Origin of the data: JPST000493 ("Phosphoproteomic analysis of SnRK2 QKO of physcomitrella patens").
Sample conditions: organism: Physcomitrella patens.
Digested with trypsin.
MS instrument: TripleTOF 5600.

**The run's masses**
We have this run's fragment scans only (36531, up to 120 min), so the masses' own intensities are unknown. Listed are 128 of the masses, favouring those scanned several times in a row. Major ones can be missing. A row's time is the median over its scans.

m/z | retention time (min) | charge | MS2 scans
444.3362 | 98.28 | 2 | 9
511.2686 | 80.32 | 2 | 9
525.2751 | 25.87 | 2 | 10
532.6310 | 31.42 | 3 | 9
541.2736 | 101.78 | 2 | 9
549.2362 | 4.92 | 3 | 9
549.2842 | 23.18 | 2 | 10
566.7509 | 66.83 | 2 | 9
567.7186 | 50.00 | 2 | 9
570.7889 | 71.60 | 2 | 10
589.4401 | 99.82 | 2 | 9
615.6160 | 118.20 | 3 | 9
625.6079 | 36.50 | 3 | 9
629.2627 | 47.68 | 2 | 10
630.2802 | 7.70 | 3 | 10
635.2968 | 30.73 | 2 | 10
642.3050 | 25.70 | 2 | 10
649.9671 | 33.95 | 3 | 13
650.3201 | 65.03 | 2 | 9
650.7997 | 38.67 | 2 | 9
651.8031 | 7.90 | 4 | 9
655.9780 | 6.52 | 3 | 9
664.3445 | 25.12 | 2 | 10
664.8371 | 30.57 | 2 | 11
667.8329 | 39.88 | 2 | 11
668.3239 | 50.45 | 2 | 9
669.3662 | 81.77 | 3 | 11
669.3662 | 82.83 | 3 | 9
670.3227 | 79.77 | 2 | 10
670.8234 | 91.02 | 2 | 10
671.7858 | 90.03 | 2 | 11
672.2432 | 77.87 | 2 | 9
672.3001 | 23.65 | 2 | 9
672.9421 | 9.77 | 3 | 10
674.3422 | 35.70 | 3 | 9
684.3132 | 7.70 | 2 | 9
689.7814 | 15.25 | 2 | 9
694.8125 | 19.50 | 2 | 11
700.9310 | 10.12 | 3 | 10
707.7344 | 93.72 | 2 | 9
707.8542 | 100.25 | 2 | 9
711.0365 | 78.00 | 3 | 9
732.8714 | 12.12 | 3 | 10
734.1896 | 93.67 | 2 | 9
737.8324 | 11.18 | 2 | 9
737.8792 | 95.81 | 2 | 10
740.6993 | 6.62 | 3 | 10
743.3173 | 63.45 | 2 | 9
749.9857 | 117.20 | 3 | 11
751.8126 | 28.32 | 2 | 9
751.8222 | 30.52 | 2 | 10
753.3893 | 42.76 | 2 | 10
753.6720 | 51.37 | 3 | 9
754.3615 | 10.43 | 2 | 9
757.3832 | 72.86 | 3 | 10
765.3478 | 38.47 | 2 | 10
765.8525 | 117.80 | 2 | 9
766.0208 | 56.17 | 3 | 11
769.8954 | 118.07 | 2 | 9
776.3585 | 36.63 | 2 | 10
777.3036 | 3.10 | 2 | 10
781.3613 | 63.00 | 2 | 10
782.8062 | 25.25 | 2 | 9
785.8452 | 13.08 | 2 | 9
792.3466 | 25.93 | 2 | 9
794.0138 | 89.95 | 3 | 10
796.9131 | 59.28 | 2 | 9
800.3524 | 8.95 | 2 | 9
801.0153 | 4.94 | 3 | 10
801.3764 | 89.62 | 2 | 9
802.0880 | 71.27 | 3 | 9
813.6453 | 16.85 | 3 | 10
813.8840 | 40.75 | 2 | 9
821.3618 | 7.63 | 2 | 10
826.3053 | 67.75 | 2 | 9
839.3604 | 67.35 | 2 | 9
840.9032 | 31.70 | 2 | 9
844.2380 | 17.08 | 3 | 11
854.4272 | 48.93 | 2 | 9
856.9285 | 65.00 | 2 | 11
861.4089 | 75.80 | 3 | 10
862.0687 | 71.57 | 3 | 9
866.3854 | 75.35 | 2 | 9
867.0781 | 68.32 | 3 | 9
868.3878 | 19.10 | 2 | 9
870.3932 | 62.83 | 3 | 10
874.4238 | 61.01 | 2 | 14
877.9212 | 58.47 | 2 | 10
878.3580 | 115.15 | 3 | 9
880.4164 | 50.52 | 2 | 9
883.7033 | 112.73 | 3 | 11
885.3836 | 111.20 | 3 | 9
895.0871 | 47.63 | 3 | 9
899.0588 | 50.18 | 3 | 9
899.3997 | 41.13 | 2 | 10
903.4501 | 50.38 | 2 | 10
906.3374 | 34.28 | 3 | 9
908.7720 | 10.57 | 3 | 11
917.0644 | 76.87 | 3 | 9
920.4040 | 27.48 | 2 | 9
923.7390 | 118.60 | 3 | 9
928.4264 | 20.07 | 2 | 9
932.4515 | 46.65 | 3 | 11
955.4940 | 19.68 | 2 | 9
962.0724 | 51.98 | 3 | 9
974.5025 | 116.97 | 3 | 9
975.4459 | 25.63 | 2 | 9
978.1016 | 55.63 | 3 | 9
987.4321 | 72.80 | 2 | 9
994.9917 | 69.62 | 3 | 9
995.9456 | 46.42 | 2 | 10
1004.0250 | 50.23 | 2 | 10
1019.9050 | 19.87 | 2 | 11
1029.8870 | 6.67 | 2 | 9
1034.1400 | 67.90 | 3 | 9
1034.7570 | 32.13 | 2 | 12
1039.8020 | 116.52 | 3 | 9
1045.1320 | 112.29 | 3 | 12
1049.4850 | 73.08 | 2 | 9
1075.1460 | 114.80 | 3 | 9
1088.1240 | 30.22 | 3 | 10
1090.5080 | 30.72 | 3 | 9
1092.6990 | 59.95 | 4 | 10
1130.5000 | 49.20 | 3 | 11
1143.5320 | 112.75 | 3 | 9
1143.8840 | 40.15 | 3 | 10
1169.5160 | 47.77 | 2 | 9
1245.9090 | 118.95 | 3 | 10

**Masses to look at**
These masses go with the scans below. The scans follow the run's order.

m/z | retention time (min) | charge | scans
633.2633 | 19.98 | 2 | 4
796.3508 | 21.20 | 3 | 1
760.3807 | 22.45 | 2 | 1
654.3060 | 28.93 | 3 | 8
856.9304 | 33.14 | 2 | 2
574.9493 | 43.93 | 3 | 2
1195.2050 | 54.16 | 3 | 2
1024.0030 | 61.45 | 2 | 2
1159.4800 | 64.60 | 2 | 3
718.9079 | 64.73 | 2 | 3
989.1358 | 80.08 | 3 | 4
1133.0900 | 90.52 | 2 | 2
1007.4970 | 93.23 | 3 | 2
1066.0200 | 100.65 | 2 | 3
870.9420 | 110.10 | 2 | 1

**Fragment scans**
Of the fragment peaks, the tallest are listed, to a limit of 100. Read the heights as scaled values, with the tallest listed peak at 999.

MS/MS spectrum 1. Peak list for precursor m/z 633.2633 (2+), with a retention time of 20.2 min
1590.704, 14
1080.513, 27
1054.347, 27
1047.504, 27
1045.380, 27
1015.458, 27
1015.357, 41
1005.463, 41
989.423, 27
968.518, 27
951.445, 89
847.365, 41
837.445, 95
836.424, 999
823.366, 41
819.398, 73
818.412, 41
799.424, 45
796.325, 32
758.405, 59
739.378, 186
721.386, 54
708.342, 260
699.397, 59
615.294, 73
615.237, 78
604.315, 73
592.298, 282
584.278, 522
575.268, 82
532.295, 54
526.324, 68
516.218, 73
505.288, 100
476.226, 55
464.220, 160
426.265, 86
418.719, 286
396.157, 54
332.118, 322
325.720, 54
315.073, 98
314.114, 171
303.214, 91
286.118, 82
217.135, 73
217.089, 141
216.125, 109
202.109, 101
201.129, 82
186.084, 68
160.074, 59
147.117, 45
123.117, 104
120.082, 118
Suggested sequence: S[+79.9663]FDPFSSDRK (0.99)
Ion assignments: {"y7": 836.424, "prec-H3PO4^2": 584.278, "b3-H3PO4": 332.118, "y7^2": 418.719, "y5": 592.298, "y6": 739.378, "immonium F": 120.082, "b2": 315.073, "y2": 303.214, "y8": 951.445, "y5-NH3": 575.268, "y7-NH3": 819.398, "y8^2": 476.226, "y7-H2O": 818.412, "y9-H2O": 1080.513}

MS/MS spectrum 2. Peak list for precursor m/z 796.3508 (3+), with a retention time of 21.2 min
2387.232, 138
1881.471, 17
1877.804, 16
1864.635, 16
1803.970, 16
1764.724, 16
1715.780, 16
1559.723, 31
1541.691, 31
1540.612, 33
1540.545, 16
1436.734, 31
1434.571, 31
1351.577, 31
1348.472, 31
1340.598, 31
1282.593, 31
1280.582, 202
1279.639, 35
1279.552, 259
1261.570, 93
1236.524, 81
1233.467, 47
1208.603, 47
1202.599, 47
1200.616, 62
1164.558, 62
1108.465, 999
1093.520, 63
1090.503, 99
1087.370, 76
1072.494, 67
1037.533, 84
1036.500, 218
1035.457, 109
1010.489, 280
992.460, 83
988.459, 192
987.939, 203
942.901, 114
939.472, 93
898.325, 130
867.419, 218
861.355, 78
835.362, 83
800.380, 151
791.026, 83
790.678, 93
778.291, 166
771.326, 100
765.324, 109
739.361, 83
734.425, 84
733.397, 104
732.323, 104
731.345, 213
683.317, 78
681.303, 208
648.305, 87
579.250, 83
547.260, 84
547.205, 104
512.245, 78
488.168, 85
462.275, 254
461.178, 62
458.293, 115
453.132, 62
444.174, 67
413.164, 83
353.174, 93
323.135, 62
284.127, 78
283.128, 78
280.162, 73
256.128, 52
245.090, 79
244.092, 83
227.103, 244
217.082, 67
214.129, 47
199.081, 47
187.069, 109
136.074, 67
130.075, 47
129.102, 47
Suggested sequence: ADPEPPSASIADGAPLS[+79.9663]PSNGDNK (0.65) or ADPEPPSASIADGAPLSPS[+79.9663]NGDNK (0.25)
Ion assignments for the first candidate: {"y10": 1108.465, "y10-H3PO4": 1010.489, "b11": 1036.500, "y7": 731.345, "y20^2": 987.939, "y8": 898.325, "b2": 187.069, "prec-NH3^3": 790.678, "b14-H2O": 1261.570, "int(ADG)": 244.092, "b4": 413.164, "y12": 1236.524, "b3": 284.127, "a3": 256.128, "y1-H2O": 129.102, "y13": 1351.577, "y19": 1877.804}

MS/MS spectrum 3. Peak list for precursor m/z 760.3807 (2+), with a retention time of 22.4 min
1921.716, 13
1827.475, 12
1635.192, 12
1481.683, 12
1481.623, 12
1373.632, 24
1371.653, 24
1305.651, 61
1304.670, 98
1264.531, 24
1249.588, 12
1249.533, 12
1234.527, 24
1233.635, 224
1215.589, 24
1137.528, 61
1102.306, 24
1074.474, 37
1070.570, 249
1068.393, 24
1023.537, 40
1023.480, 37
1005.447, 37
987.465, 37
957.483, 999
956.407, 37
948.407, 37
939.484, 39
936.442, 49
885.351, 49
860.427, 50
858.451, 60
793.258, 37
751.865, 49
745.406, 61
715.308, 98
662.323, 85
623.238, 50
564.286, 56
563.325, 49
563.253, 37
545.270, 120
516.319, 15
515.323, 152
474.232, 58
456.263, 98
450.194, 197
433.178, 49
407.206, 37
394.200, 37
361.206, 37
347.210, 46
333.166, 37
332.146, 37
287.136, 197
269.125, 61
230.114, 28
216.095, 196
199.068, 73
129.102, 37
Suggested sequence: NTAYLPDETPASLK (0.90)
Ion assignments: {"y9": 957.483, "y10": 1070.570, "y11": 1233.635, "b4": 450.194, "b3": 287.136, "b2": 216.095, "y5": 515.323, "b5-H2O": 545.270, "y12": 1304.670, "b2-NH3": 199.068, "b3-H2O": 269.125, "y7": 745.406, "y8": 860.427, "b4-NH3": 433.178, "prec-NH3^2": 751.865, "y9-H2O": 939.484, "y1-H2O": 129.102, "b9": 1005.447, "b13": 1373.632}

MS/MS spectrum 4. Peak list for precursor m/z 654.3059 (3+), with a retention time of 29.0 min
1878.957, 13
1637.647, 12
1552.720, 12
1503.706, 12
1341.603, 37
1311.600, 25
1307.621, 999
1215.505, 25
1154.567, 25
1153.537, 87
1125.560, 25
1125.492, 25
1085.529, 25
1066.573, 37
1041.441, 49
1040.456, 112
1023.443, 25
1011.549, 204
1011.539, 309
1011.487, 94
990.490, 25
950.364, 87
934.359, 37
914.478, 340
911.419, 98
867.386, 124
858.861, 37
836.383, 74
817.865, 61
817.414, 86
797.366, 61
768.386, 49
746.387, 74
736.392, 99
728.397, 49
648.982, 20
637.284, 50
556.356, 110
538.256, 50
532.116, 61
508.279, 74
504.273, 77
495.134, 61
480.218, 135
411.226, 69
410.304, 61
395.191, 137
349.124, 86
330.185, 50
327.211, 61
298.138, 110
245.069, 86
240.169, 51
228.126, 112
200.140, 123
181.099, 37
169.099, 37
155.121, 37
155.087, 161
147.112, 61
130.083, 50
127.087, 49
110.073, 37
Suggested sequence: NLVC[+305.0682]TNPPAELVEEK (0.85)
Ion assignments: {"y8": 914.478, "y9": 1011.539, "int(PPAE)": 395.191, "y13^2": 867.386, "a2": 200.140, "int(PAE)": 298.138, "b6": 950.364, "y4": 504.273, "y6": 746.387, "y1": 147.112, "y12^2": 817.865, "y13-NH3^2": 858.861, "y10": 1125.560, "b9": 1215.505}

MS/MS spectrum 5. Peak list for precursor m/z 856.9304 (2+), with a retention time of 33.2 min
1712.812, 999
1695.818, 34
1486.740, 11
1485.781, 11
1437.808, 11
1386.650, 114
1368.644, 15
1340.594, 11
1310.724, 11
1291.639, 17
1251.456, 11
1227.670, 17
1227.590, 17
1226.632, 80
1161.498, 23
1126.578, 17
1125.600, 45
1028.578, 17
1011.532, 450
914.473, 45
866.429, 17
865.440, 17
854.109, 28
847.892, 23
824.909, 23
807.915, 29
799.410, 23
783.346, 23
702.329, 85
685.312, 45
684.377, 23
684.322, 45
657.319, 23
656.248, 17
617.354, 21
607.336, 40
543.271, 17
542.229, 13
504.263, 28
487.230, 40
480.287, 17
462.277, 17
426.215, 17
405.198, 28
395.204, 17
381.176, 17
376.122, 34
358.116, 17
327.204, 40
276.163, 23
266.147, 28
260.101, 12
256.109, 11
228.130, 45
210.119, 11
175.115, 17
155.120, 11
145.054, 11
Relative to scan 4, the neutral mass is about 248.05 Da lighter. Shared peaks include that scan's y4, y8 and y9. Shifted by that mass: that scan's b6 to 702.329.
Suggested sequence: NLVC[+57.0215]TNPPAELVEEK (0.99)
Ion assignments: {"y9": 1011.532, "y12": 1386.650, "b6": 702.329, "y11": 1226.632, "b6-H2O": 684.322, "y10": 1125.600, "y12-NH3^2": 685.312, "y8": 914.473, "b2": 228.130, "b3": 327.204, "b4": 487.230, "int(PPA)": 266.147, "y3": 405.198, "y4": 504.263, "y7-H2O": 799.410, "y5": 617.354, "b12-NH3": 1291.639, "y12-H2O": 1368.644}

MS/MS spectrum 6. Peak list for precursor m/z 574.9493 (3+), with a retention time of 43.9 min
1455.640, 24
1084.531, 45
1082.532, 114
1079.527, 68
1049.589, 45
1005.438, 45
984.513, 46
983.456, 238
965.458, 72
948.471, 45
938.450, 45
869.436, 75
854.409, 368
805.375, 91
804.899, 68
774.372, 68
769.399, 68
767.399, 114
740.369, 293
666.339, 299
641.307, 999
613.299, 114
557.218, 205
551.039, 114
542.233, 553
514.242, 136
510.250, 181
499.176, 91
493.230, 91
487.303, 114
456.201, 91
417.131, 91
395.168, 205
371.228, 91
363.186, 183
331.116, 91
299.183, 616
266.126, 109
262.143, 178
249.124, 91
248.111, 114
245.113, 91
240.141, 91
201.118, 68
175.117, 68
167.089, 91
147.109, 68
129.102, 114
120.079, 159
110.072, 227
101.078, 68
Suggested sequence: HGAEFVVESTGVFTDK (0.99)
Ion assignments: {"b6": 641.307, "b5": 542.233, "y8": 854.409, "y6": 666.339, "b7": 740.369, "y9": 983.456, "immonium H": 110.072, "b4": 395.168, "y3": 363.186, "y4": 510.250, "y2": 262.143, "immonium F": 120.079, "a5": 514.242, "b3-H2O": 248.111, "y7": 767.399, "y1-H2O": 129.102, "y10": 1082.532, "b3": 266.126, "a2": 167.089, "y2-NH3": 245.113, "int(FT)": 249.124, "y4-NH3": 493.230, "y9-H2O": 965.458, "b9-H2O": 938.450}

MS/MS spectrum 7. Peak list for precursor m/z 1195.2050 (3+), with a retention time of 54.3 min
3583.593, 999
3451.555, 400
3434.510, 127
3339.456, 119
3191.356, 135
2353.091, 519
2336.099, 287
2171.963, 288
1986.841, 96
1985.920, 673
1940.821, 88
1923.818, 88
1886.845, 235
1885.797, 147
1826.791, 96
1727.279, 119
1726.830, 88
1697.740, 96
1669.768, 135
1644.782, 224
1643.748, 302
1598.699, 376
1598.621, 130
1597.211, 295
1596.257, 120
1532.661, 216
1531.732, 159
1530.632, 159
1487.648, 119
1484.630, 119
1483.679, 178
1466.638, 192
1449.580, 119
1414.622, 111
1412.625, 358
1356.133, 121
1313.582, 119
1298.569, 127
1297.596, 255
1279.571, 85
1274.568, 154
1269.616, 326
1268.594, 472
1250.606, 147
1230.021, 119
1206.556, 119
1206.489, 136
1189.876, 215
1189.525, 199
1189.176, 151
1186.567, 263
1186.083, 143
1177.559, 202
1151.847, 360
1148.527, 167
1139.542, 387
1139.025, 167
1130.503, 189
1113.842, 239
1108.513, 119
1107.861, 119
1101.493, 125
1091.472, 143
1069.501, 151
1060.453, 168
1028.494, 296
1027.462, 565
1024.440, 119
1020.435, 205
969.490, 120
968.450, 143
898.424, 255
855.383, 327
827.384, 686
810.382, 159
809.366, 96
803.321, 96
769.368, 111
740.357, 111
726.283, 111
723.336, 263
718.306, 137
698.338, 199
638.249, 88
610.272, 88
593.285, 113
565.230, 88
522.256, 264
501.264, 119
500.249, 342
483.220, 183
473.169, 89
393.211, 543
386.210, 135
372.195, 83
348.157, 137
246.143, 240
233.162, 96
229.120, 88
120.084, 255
Suggested sequence: SLGQNPTEAELQDM[+15.9949]INEVDADGNGTIDFAEFLN (0.99)
Ion assignments: {"prec": 3583.593, "b8": 827.384, "b18": 1985.920, "b10": 1027.462, "y3": 393.211, "b12": 1268.594, "b32": 3451.555, "y15": 1598.699, "y13": 1412.625, "b5": 500.249, "y7": 855.383, "b15": 1643.748, "b20": 2171.963, "y4": 522.256, "y6-NH3": 723.336, "b9": 898.424, "y12": 1297.596, "y2": 246.143, "b17": 1886.845, "b7": 698.338, "prec-NH3^3": 1189.525, "y14-NH3": 1466.638, "b5-NH3": 483.220, "y14": 1483.679, "y9": 1069.501, "prec-H2O^3": 1189.176, "b12-H2O": 1250.606, "y8": 968.450, "b4": 386.210, "b30": 3191.356, "b32-NH3": 3434.510, "y10-H2O": 1108.513, "y5": 593.285, "y6": 740.357, "b8-H2O": 809.366, "y16": 1697.740, "y17": 1826.791, "y18": 1940.821, "y2-NH3": 229.120, "y18-NH3": 1923.818, "y12-H2O": 1279.571}

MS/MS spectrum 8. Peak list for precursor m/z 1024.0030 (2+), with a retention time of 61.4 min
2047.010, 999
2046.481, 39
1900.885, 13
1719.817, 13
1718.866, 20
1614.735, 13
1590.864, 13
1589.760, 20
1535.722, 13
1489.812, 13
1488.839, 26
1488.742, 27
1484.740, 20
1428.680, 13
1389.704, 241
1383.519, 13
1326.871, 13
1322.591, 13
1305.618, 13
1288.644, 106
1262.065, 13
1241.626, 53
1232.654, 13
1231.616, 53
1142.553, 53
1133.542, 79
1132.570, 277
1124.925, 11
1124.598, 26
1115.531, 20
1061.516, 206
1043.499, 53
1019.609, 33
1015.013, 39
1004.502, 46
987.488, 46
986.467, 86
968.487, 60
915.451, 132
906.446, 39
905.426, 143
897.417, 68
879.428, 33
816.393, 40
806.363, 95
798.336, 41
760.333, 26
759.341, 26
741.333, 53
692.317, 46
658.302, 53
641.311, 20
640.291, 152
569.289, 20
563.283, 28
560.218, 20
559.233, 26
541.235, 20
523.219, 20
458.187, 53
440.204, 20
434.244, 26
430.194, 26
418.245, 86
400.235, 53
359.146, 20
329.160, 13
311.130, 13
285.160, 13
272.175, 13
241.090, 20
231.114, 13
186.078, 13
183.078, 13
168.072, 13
Suggested sequence: EAQETVTGVAGVVNEETWK (0.99)
Ion assignments: {"y10": 1132.570, "y13": 1389.704, "y9": 1061.516, "b6-H2O": 640.291, "y7": 905.426, "b9": 915.451, "y12": 1288.644, "y6": 806.363, "b10": 986.467, "b9-H2O": 897.417, "b10-H2O": 968.487, "y11": 1231.616, "b6": 658.302, "b11": 1043.499, "b13": 1241.626, "b4": 458.187, "b7-H2O": 741.333, "b12": 1142.553, "y5": 692.317, "y8": 1004.502, "y8-NH3": 987.488, "prec-H2O^2": 1015.013, "y4": 563.283, "y14": 1488.742, "a4": 430.194, "y3": 434.244, "b5": 559.233, "b7": 759.341, "b5-H2O": 541.235, "y10-NH3": 1115.531, "b15": 1484.740, "y16": 1718.866, "b2-H2O": 183.078, "b3-H2O": 311.130, "b18": 1900.885}

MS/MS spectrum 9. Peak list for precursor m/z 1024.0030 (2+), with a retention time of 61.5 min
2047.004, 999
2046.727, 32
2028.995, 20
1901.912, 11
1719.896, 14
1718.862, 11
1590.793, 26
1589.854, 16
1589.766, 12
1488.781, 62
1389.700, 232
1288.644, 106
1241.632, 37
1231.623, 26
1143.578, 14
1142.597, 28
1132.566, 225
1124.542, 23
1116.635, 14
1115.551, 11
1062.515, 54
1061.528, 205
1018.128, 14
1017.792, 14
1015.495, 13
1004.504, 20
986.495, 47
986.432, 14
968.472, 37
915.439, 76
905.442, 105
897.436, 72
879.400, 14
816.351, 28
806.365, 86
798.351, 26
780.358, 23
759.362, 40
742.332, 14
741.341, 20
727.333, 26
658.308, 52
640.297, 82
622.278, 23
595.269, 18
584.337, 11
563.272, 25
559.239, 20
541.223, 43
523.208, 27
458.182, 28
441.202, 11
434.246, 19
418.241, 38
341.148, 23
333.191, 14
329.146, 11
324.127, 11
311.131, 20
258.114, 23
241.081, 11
The same precursor as scan 8 and at about the same time. Shared peaks include scan 8's y7, y8, y9, y10, y11, y12, y13 and y16.
Suggested sequence: EAQETVTGVAGVVNEETWK (0.99)
Ion assignments: {"prec": 2047.004, "y13": 1389.700, "y10": 1132.566, "y9": 1061.528, "y12": 1288.644, "y7": 905.442, "y6": 806.365, "b6-H2O": 640.297, "b9": 915.439, "b9-H2O": 897.436, "y14": 1488.781, "b6": 658.308, "b10": 986.495, "b5-H2O": 541.223, "b7": 759.362, "b10-H2O": 968.472, "b13": 1241.632, "b4": 458.182, "b8-H2O": 798.351, "y11": 1231.623, "y4": 563.272, "b12-H2O": 1124.542, "b7-H2O": 741.341, "y8": 1004.504, "b3-H2O": 311.131, "b5": 559.239, "y3": 434.246, "y2": 333.191, "b7-NH3": 742.332, "prec-NH3^2": 1015.495, "b3": 329.146, "y10-NH3": 1115.551, "y16": 1718.862}

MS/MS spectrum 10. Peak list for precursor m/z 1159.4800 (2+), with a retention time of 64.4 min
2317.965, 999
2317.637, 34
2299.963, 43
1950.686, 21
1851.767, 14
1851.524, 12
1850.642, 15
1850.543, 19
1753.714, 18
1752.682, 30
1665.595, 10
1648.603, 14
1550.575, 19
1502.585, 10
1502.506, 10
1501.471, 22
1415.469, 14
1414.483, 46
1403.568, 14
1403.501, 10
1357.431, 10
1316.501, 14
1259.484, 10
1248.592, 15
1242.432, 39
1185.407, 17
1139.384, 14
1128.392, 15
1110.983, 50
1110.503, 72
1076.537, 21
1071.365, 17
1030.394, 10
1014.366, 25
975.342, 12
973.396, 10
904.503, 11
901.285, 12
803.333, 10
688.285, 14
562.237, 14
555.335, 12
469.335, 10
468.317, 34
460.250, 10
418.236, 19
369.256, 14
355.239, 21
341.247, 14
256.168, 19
Suggested sequence: ALAIVSDFSGDGGGGGGGGGS[+79.9663]EEER (0.99)
Ion assignments: {"prec": 2317.965, "prec-H3PO4^2": 1110.503, "y16": 1414.483, "y14": 1242.432, "b5": 468.317, "y20-H3PO4": 1752.682, "y10": 1014.366, "b11": 1076.537, "b3": 256.168, "y11": 1071.365, "y13": 1185.407, "y12": 1128.392, "y20": 1850.642, "b4": 369.256, "y4": 562.237, "y6-H3PO4": 688.285, "y16-H3PO4": 1316.501, "y17-H3PO4": 1403.568, "y18": 1648.603, "y21-H3PO4": 1851.767, "y21^2": 975.342, "y11-H3PO4": 973.396, "y15-H3PO4": 1259.484}

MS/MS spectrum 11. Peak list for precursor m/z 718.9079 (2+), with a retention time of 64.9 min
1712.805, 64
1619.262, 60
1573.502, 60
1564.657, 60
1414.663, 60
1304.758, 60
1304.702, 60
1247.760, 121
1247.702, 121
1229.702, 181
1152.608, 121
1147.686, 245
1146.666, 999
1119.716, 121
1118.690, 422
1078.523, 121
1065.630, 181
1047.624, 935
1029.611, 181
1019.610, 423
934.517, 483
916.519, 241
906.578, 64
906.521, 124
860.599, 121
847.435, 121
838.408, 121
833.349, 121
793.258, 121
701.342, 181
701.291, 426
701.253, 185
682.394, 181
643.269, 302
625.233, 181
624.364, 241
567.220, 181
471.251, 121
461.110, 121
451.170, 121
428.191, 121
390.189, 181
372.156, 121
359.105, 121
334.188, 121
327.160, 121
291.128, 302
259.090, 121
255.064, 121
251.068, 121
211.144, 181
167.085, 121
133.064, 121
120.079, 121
Suggested sequence: EEIPRVPIIVTGN (0.99)
Ion assignments: {"b10": 1146.666, "b9": 1047.624, "b8": 934.517, "a9": 1019.610, "a10": 1118.690, "y3": 291.128, "b11^2": 624.364, "b8-H2O": 916.519, "b9-H2O": 1029.611, "y4": 390.189, "y10": 1065.630, "b11-H2O": 1229.702, "b2": 259.090, "b11": 1247.760, "b12": 1304.758}

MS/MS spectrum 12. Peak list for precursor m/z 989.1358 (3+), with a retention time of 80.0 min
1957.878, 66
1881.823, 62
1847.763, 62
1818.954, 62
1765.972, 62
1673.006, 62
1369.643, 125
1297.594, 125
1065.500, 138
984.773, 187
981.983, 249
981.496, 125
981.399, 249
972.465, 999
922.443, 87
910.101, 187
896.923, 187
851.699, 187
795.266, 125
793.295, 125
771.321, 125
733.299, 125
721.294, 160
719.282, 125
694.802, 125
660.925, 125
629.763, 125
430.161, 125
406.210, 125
Suggested sequence: no peptide assigned

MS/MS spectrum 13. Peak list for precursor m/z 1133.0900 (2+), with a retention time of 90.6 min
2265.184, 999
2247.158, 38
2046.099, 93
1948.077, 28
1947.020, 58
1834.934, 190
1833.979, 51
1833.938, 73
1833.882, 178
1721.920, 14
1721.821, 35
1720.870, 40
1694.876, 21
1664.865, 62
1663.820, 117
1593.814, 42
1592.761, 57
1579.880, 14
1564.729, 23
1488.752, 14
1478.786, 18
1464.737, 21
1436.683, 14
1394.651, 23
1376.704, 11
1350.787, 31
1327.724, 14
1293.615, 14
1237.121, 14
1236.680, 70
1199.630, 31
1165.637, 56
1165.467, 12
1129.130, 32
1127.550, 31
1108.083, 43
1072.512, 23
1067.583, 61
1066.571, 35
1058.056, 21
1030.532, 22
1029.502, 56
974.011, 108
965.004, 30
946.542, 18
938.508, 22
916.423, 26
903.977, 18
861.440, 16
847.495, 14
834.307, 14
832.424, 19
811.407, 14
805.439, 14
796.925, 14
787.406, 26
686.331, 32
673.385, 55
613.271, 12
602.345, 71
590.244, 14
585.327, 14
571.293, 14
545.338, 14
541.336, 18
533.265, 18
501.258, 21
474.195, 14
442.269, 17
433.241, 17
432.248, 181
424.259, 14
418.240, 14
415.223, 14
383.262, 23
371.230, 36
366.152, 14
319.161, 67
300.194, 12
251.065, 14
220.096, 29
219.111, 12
Suggested sequence: GVITAEDTELAVQHGAAGIIVSN (0.99)
Ion assignments: {"prec": 2265.184, "y4": 432.248, "b17": 1663.820, "b20^2": 974.011, "b21": 2046.099, "b19": 1833.938, "y6": 602.345, "y13": 1236.680, "y3": 319.161, "b20": 1947.020, "b16": 1592.761, "y12": 1165.637, "b10": 1029.502, "y7": 673.385, "b18": 1720.870, "b4": 371.230, "y11": 1066.571, "b7": 686.331, "b12": 1199.630, "b20-H2O^2": 965.004, "y2": 220.096, "b9": 916.423, "y10": 938.508, "b22-H2O^2": 1058.056, "b14": 1464.737, "y17": 1694.876, "b17^2": 832.424, "y15": 1478.786, "b5": 442.269, "y4-NH3": 415.223, "b5-H2O": 424.259, "y5": 545.338, "y6-NH3": 585.327, "int(IVS)": 300.194}

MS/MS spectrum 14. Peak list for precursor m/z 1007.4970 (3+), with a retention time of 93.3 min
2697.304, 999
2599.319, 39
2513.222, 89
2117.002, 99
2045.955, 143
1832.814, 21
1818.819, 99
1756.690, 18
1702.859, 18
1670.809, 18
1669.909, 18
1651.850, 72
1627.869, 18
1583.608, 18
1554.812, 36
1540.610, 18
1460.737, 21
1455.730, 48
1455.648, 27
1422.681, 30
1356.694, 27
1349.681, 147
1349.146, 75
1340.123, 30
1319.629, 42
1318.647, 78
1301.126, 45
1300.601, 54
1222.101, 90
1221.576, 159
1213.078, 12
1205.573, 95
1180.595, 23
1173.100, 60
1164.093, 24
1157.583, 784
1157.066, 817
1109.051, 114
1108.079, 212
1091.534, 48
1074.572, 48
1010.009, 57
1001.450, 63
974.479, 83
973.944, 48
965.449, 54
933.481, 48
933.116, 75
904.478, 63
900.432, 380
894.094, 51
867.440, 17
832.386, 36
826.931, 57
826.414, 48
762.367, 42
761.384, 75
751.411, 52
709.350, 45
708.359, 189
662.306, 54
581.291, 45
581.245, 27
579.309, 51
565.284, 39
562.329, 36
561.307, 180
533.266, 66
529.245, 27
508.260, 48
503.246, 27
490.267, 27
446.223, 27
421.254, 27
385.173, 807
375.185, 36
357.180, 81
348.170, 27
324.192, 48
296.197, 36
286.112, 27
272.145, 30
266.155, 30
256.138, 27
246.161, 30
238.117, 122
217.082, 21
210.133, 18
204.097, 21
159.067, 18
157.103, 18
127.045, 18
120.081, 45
Suggested sequence: [-17.0265]-QLVPSAEPVAVQS[+79.9663]PVHLNTSAAVESAEAR (0.99)
Ion assignments: {"y26": 2697.304, "y22^2": 1157.066, "int(PSAE)": 385.173, "y22-H3PO4^2": 1108.079, "b7": 708.359, "b6-H2O": 561.307, "y23^2": 1221.576, "y27-H3PO4^2": 1349.681, "y19": 2045.955, "y17": 1818.819, "y20": 2117.002, "y12": 1205.573, "y24": 2513.222, "y19-H3PO4^2": 974.479, "y13": 1318.647, "y26^2": 1349.146, "y7": 761.384, "y16": 1651.850, "y5": 533.266, "b9": 904.478, "y20-H3PO4^2": 1010.009, "y18-NH3^2": 965.449, "y25^2": 1300.601, "y6": 662.306, "b6": 579.309, "b3": 324.192, "y18^2": 973.944, "y14": 1455.730, "y16^2": 826.414, "b11": 1074.572, "y11": 1091.534, "int(PSAEPV)": 581.291, "y26-H3PO4": 2599.319, "a3": 296.197, "y15": 1554.812, "y2": 246.161, "y26-H2O^2": 1340.123, "b5-H2O": 490.267, "int(ES)": 217.082, "y23-NH3^2": 1213.078}

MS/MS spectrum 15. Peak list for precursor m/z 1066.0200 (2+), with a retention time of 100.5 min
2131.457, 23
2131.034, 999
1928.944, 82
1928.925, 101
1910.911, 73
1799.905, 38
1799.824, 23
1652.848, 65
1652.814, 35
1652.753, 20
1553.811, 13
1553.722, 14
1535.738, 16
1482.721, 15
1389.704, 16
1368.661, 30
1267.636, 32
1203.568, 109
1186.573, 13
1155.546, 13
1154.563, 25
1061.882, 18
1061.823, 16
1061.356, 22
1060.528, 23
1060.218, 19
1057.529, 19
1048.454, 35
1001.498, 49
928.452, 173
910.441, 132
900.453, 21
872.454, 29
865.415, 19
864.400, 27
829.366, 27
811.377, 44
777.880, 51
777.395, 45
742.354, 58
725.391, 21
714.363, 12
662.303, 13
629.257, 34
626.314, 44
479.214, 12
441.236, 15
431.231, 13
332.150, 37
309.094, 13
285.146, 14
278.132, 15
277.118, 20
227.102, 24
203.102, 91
Suggested sequence: AYHEQLSVPEITNAVFEPS (0.99)
Ion assignments: {"prec": 2131.034, "b8": 928.452, "b8-H2O": 910.441, "y11": 1203.568, "y2": 203.102, "b17": 1928.944, "b17-H2O": 1910.911, "b6": 742.354, "b14^2": 777.395, "b7-H2O": 811.377, "int(PEITNA)": 626.314, "b16": 1799.905, "y3": 332.150, "b15": 1652.814, "b5": 629.257, "b11": 1267.636, "b12": 1368.661, "y8": 864.400, "b10": 1154.563, "b16^2": 900.453, "b14-H2O": 1535.738, "y13": 1389.704, "int(PEIT)": 441.236, "b13": 1482.721, "y11-NH3": 1186.573, "y4": 479.214, "a6": 714.363}

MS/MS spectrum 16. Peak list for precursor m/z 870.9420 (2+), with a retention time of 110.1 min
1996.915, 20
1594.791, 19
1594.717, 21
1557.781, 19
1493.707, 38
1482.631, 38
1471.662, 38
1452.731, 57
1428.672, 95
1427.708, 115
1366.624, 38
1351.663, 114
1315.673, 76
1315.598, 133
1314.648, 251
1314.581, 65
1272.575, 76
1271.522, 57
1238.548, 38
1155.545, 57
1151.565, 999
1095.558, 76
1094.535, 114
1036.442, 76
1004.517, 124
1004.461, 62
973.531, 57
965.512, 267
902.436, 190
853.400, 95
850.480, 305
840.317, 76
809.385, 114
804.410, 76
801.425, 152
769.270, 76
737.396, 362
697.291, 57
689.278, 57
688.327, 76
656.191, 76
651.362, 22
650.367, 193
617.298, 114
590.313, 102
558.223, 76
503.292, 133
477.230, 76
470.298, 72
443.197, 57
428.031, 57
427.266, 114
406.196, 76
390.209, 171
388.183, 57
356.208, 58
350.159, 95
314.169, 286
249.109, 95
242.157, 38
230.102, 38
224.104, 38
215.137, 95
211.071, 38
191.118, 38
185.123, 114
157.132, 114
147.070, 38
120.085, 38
Suggested sequence: ALELYGEDISFITNR (0.99)
Ion assignments: {"y10": 1151.565, "y6": 737.396, "y7": 850.480, "b3": 314.169, "y8": 965.512, "y11": 1314.648, "y5": 650.367, "y3": 390.209, "y4": 503.292, "y12": 1427.708, "a2": 157.132, "y9": 1094.535, "b12": 1351.663, "b5": 590.313, "int(IT)": 215.137, "int(ELY)": 406.196, "int(ELY-H2O)": 388.183, "b13": 1452.731}

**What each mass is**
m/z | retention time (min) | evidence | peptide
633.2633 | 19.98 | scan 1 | S[+79.9663]FDPFSSDRK
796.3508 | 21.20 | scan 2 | ADPEPPSASIADGAPLS[+79.9663]PSNGDNK (site uncertain)
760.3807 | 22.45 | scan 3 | NTAYLPDETPASLK
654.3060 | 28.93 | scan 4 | NLVC[+305.0682]TNPPAELVEEK
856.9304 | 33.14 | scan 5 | NLVC[+57.0215]TNPPAELVEEK
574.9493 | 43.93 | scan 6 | HGAEFVVESTGVFTDK
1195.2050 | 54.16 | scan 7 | SLGQNPTEAELQDM[+15.9949]INEVDADGNGTIDFAEFLN
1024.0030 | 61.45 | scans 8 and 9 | EAQETVTGVAGVVNEETWK
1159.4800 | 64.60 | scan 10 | ALAIVSDFSGDGGGGGGGGGS[+79.9663]EEER
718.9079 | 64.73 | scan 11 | EEIPRVPIIVTGN
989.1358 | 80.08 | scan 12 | no label
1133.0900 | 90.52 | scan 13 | GVITAEDTELAVQHGAAGIIVSN
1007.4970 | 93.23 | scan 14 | [-17.0265]-QLVPSAEPVAVQS[+79.9663]PVHLNTSAAVESAEAR
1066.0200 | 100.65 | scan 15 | AYHEQLSVPEITNAVFEPS
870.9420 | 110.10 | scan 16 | ALELYGEDISFITNR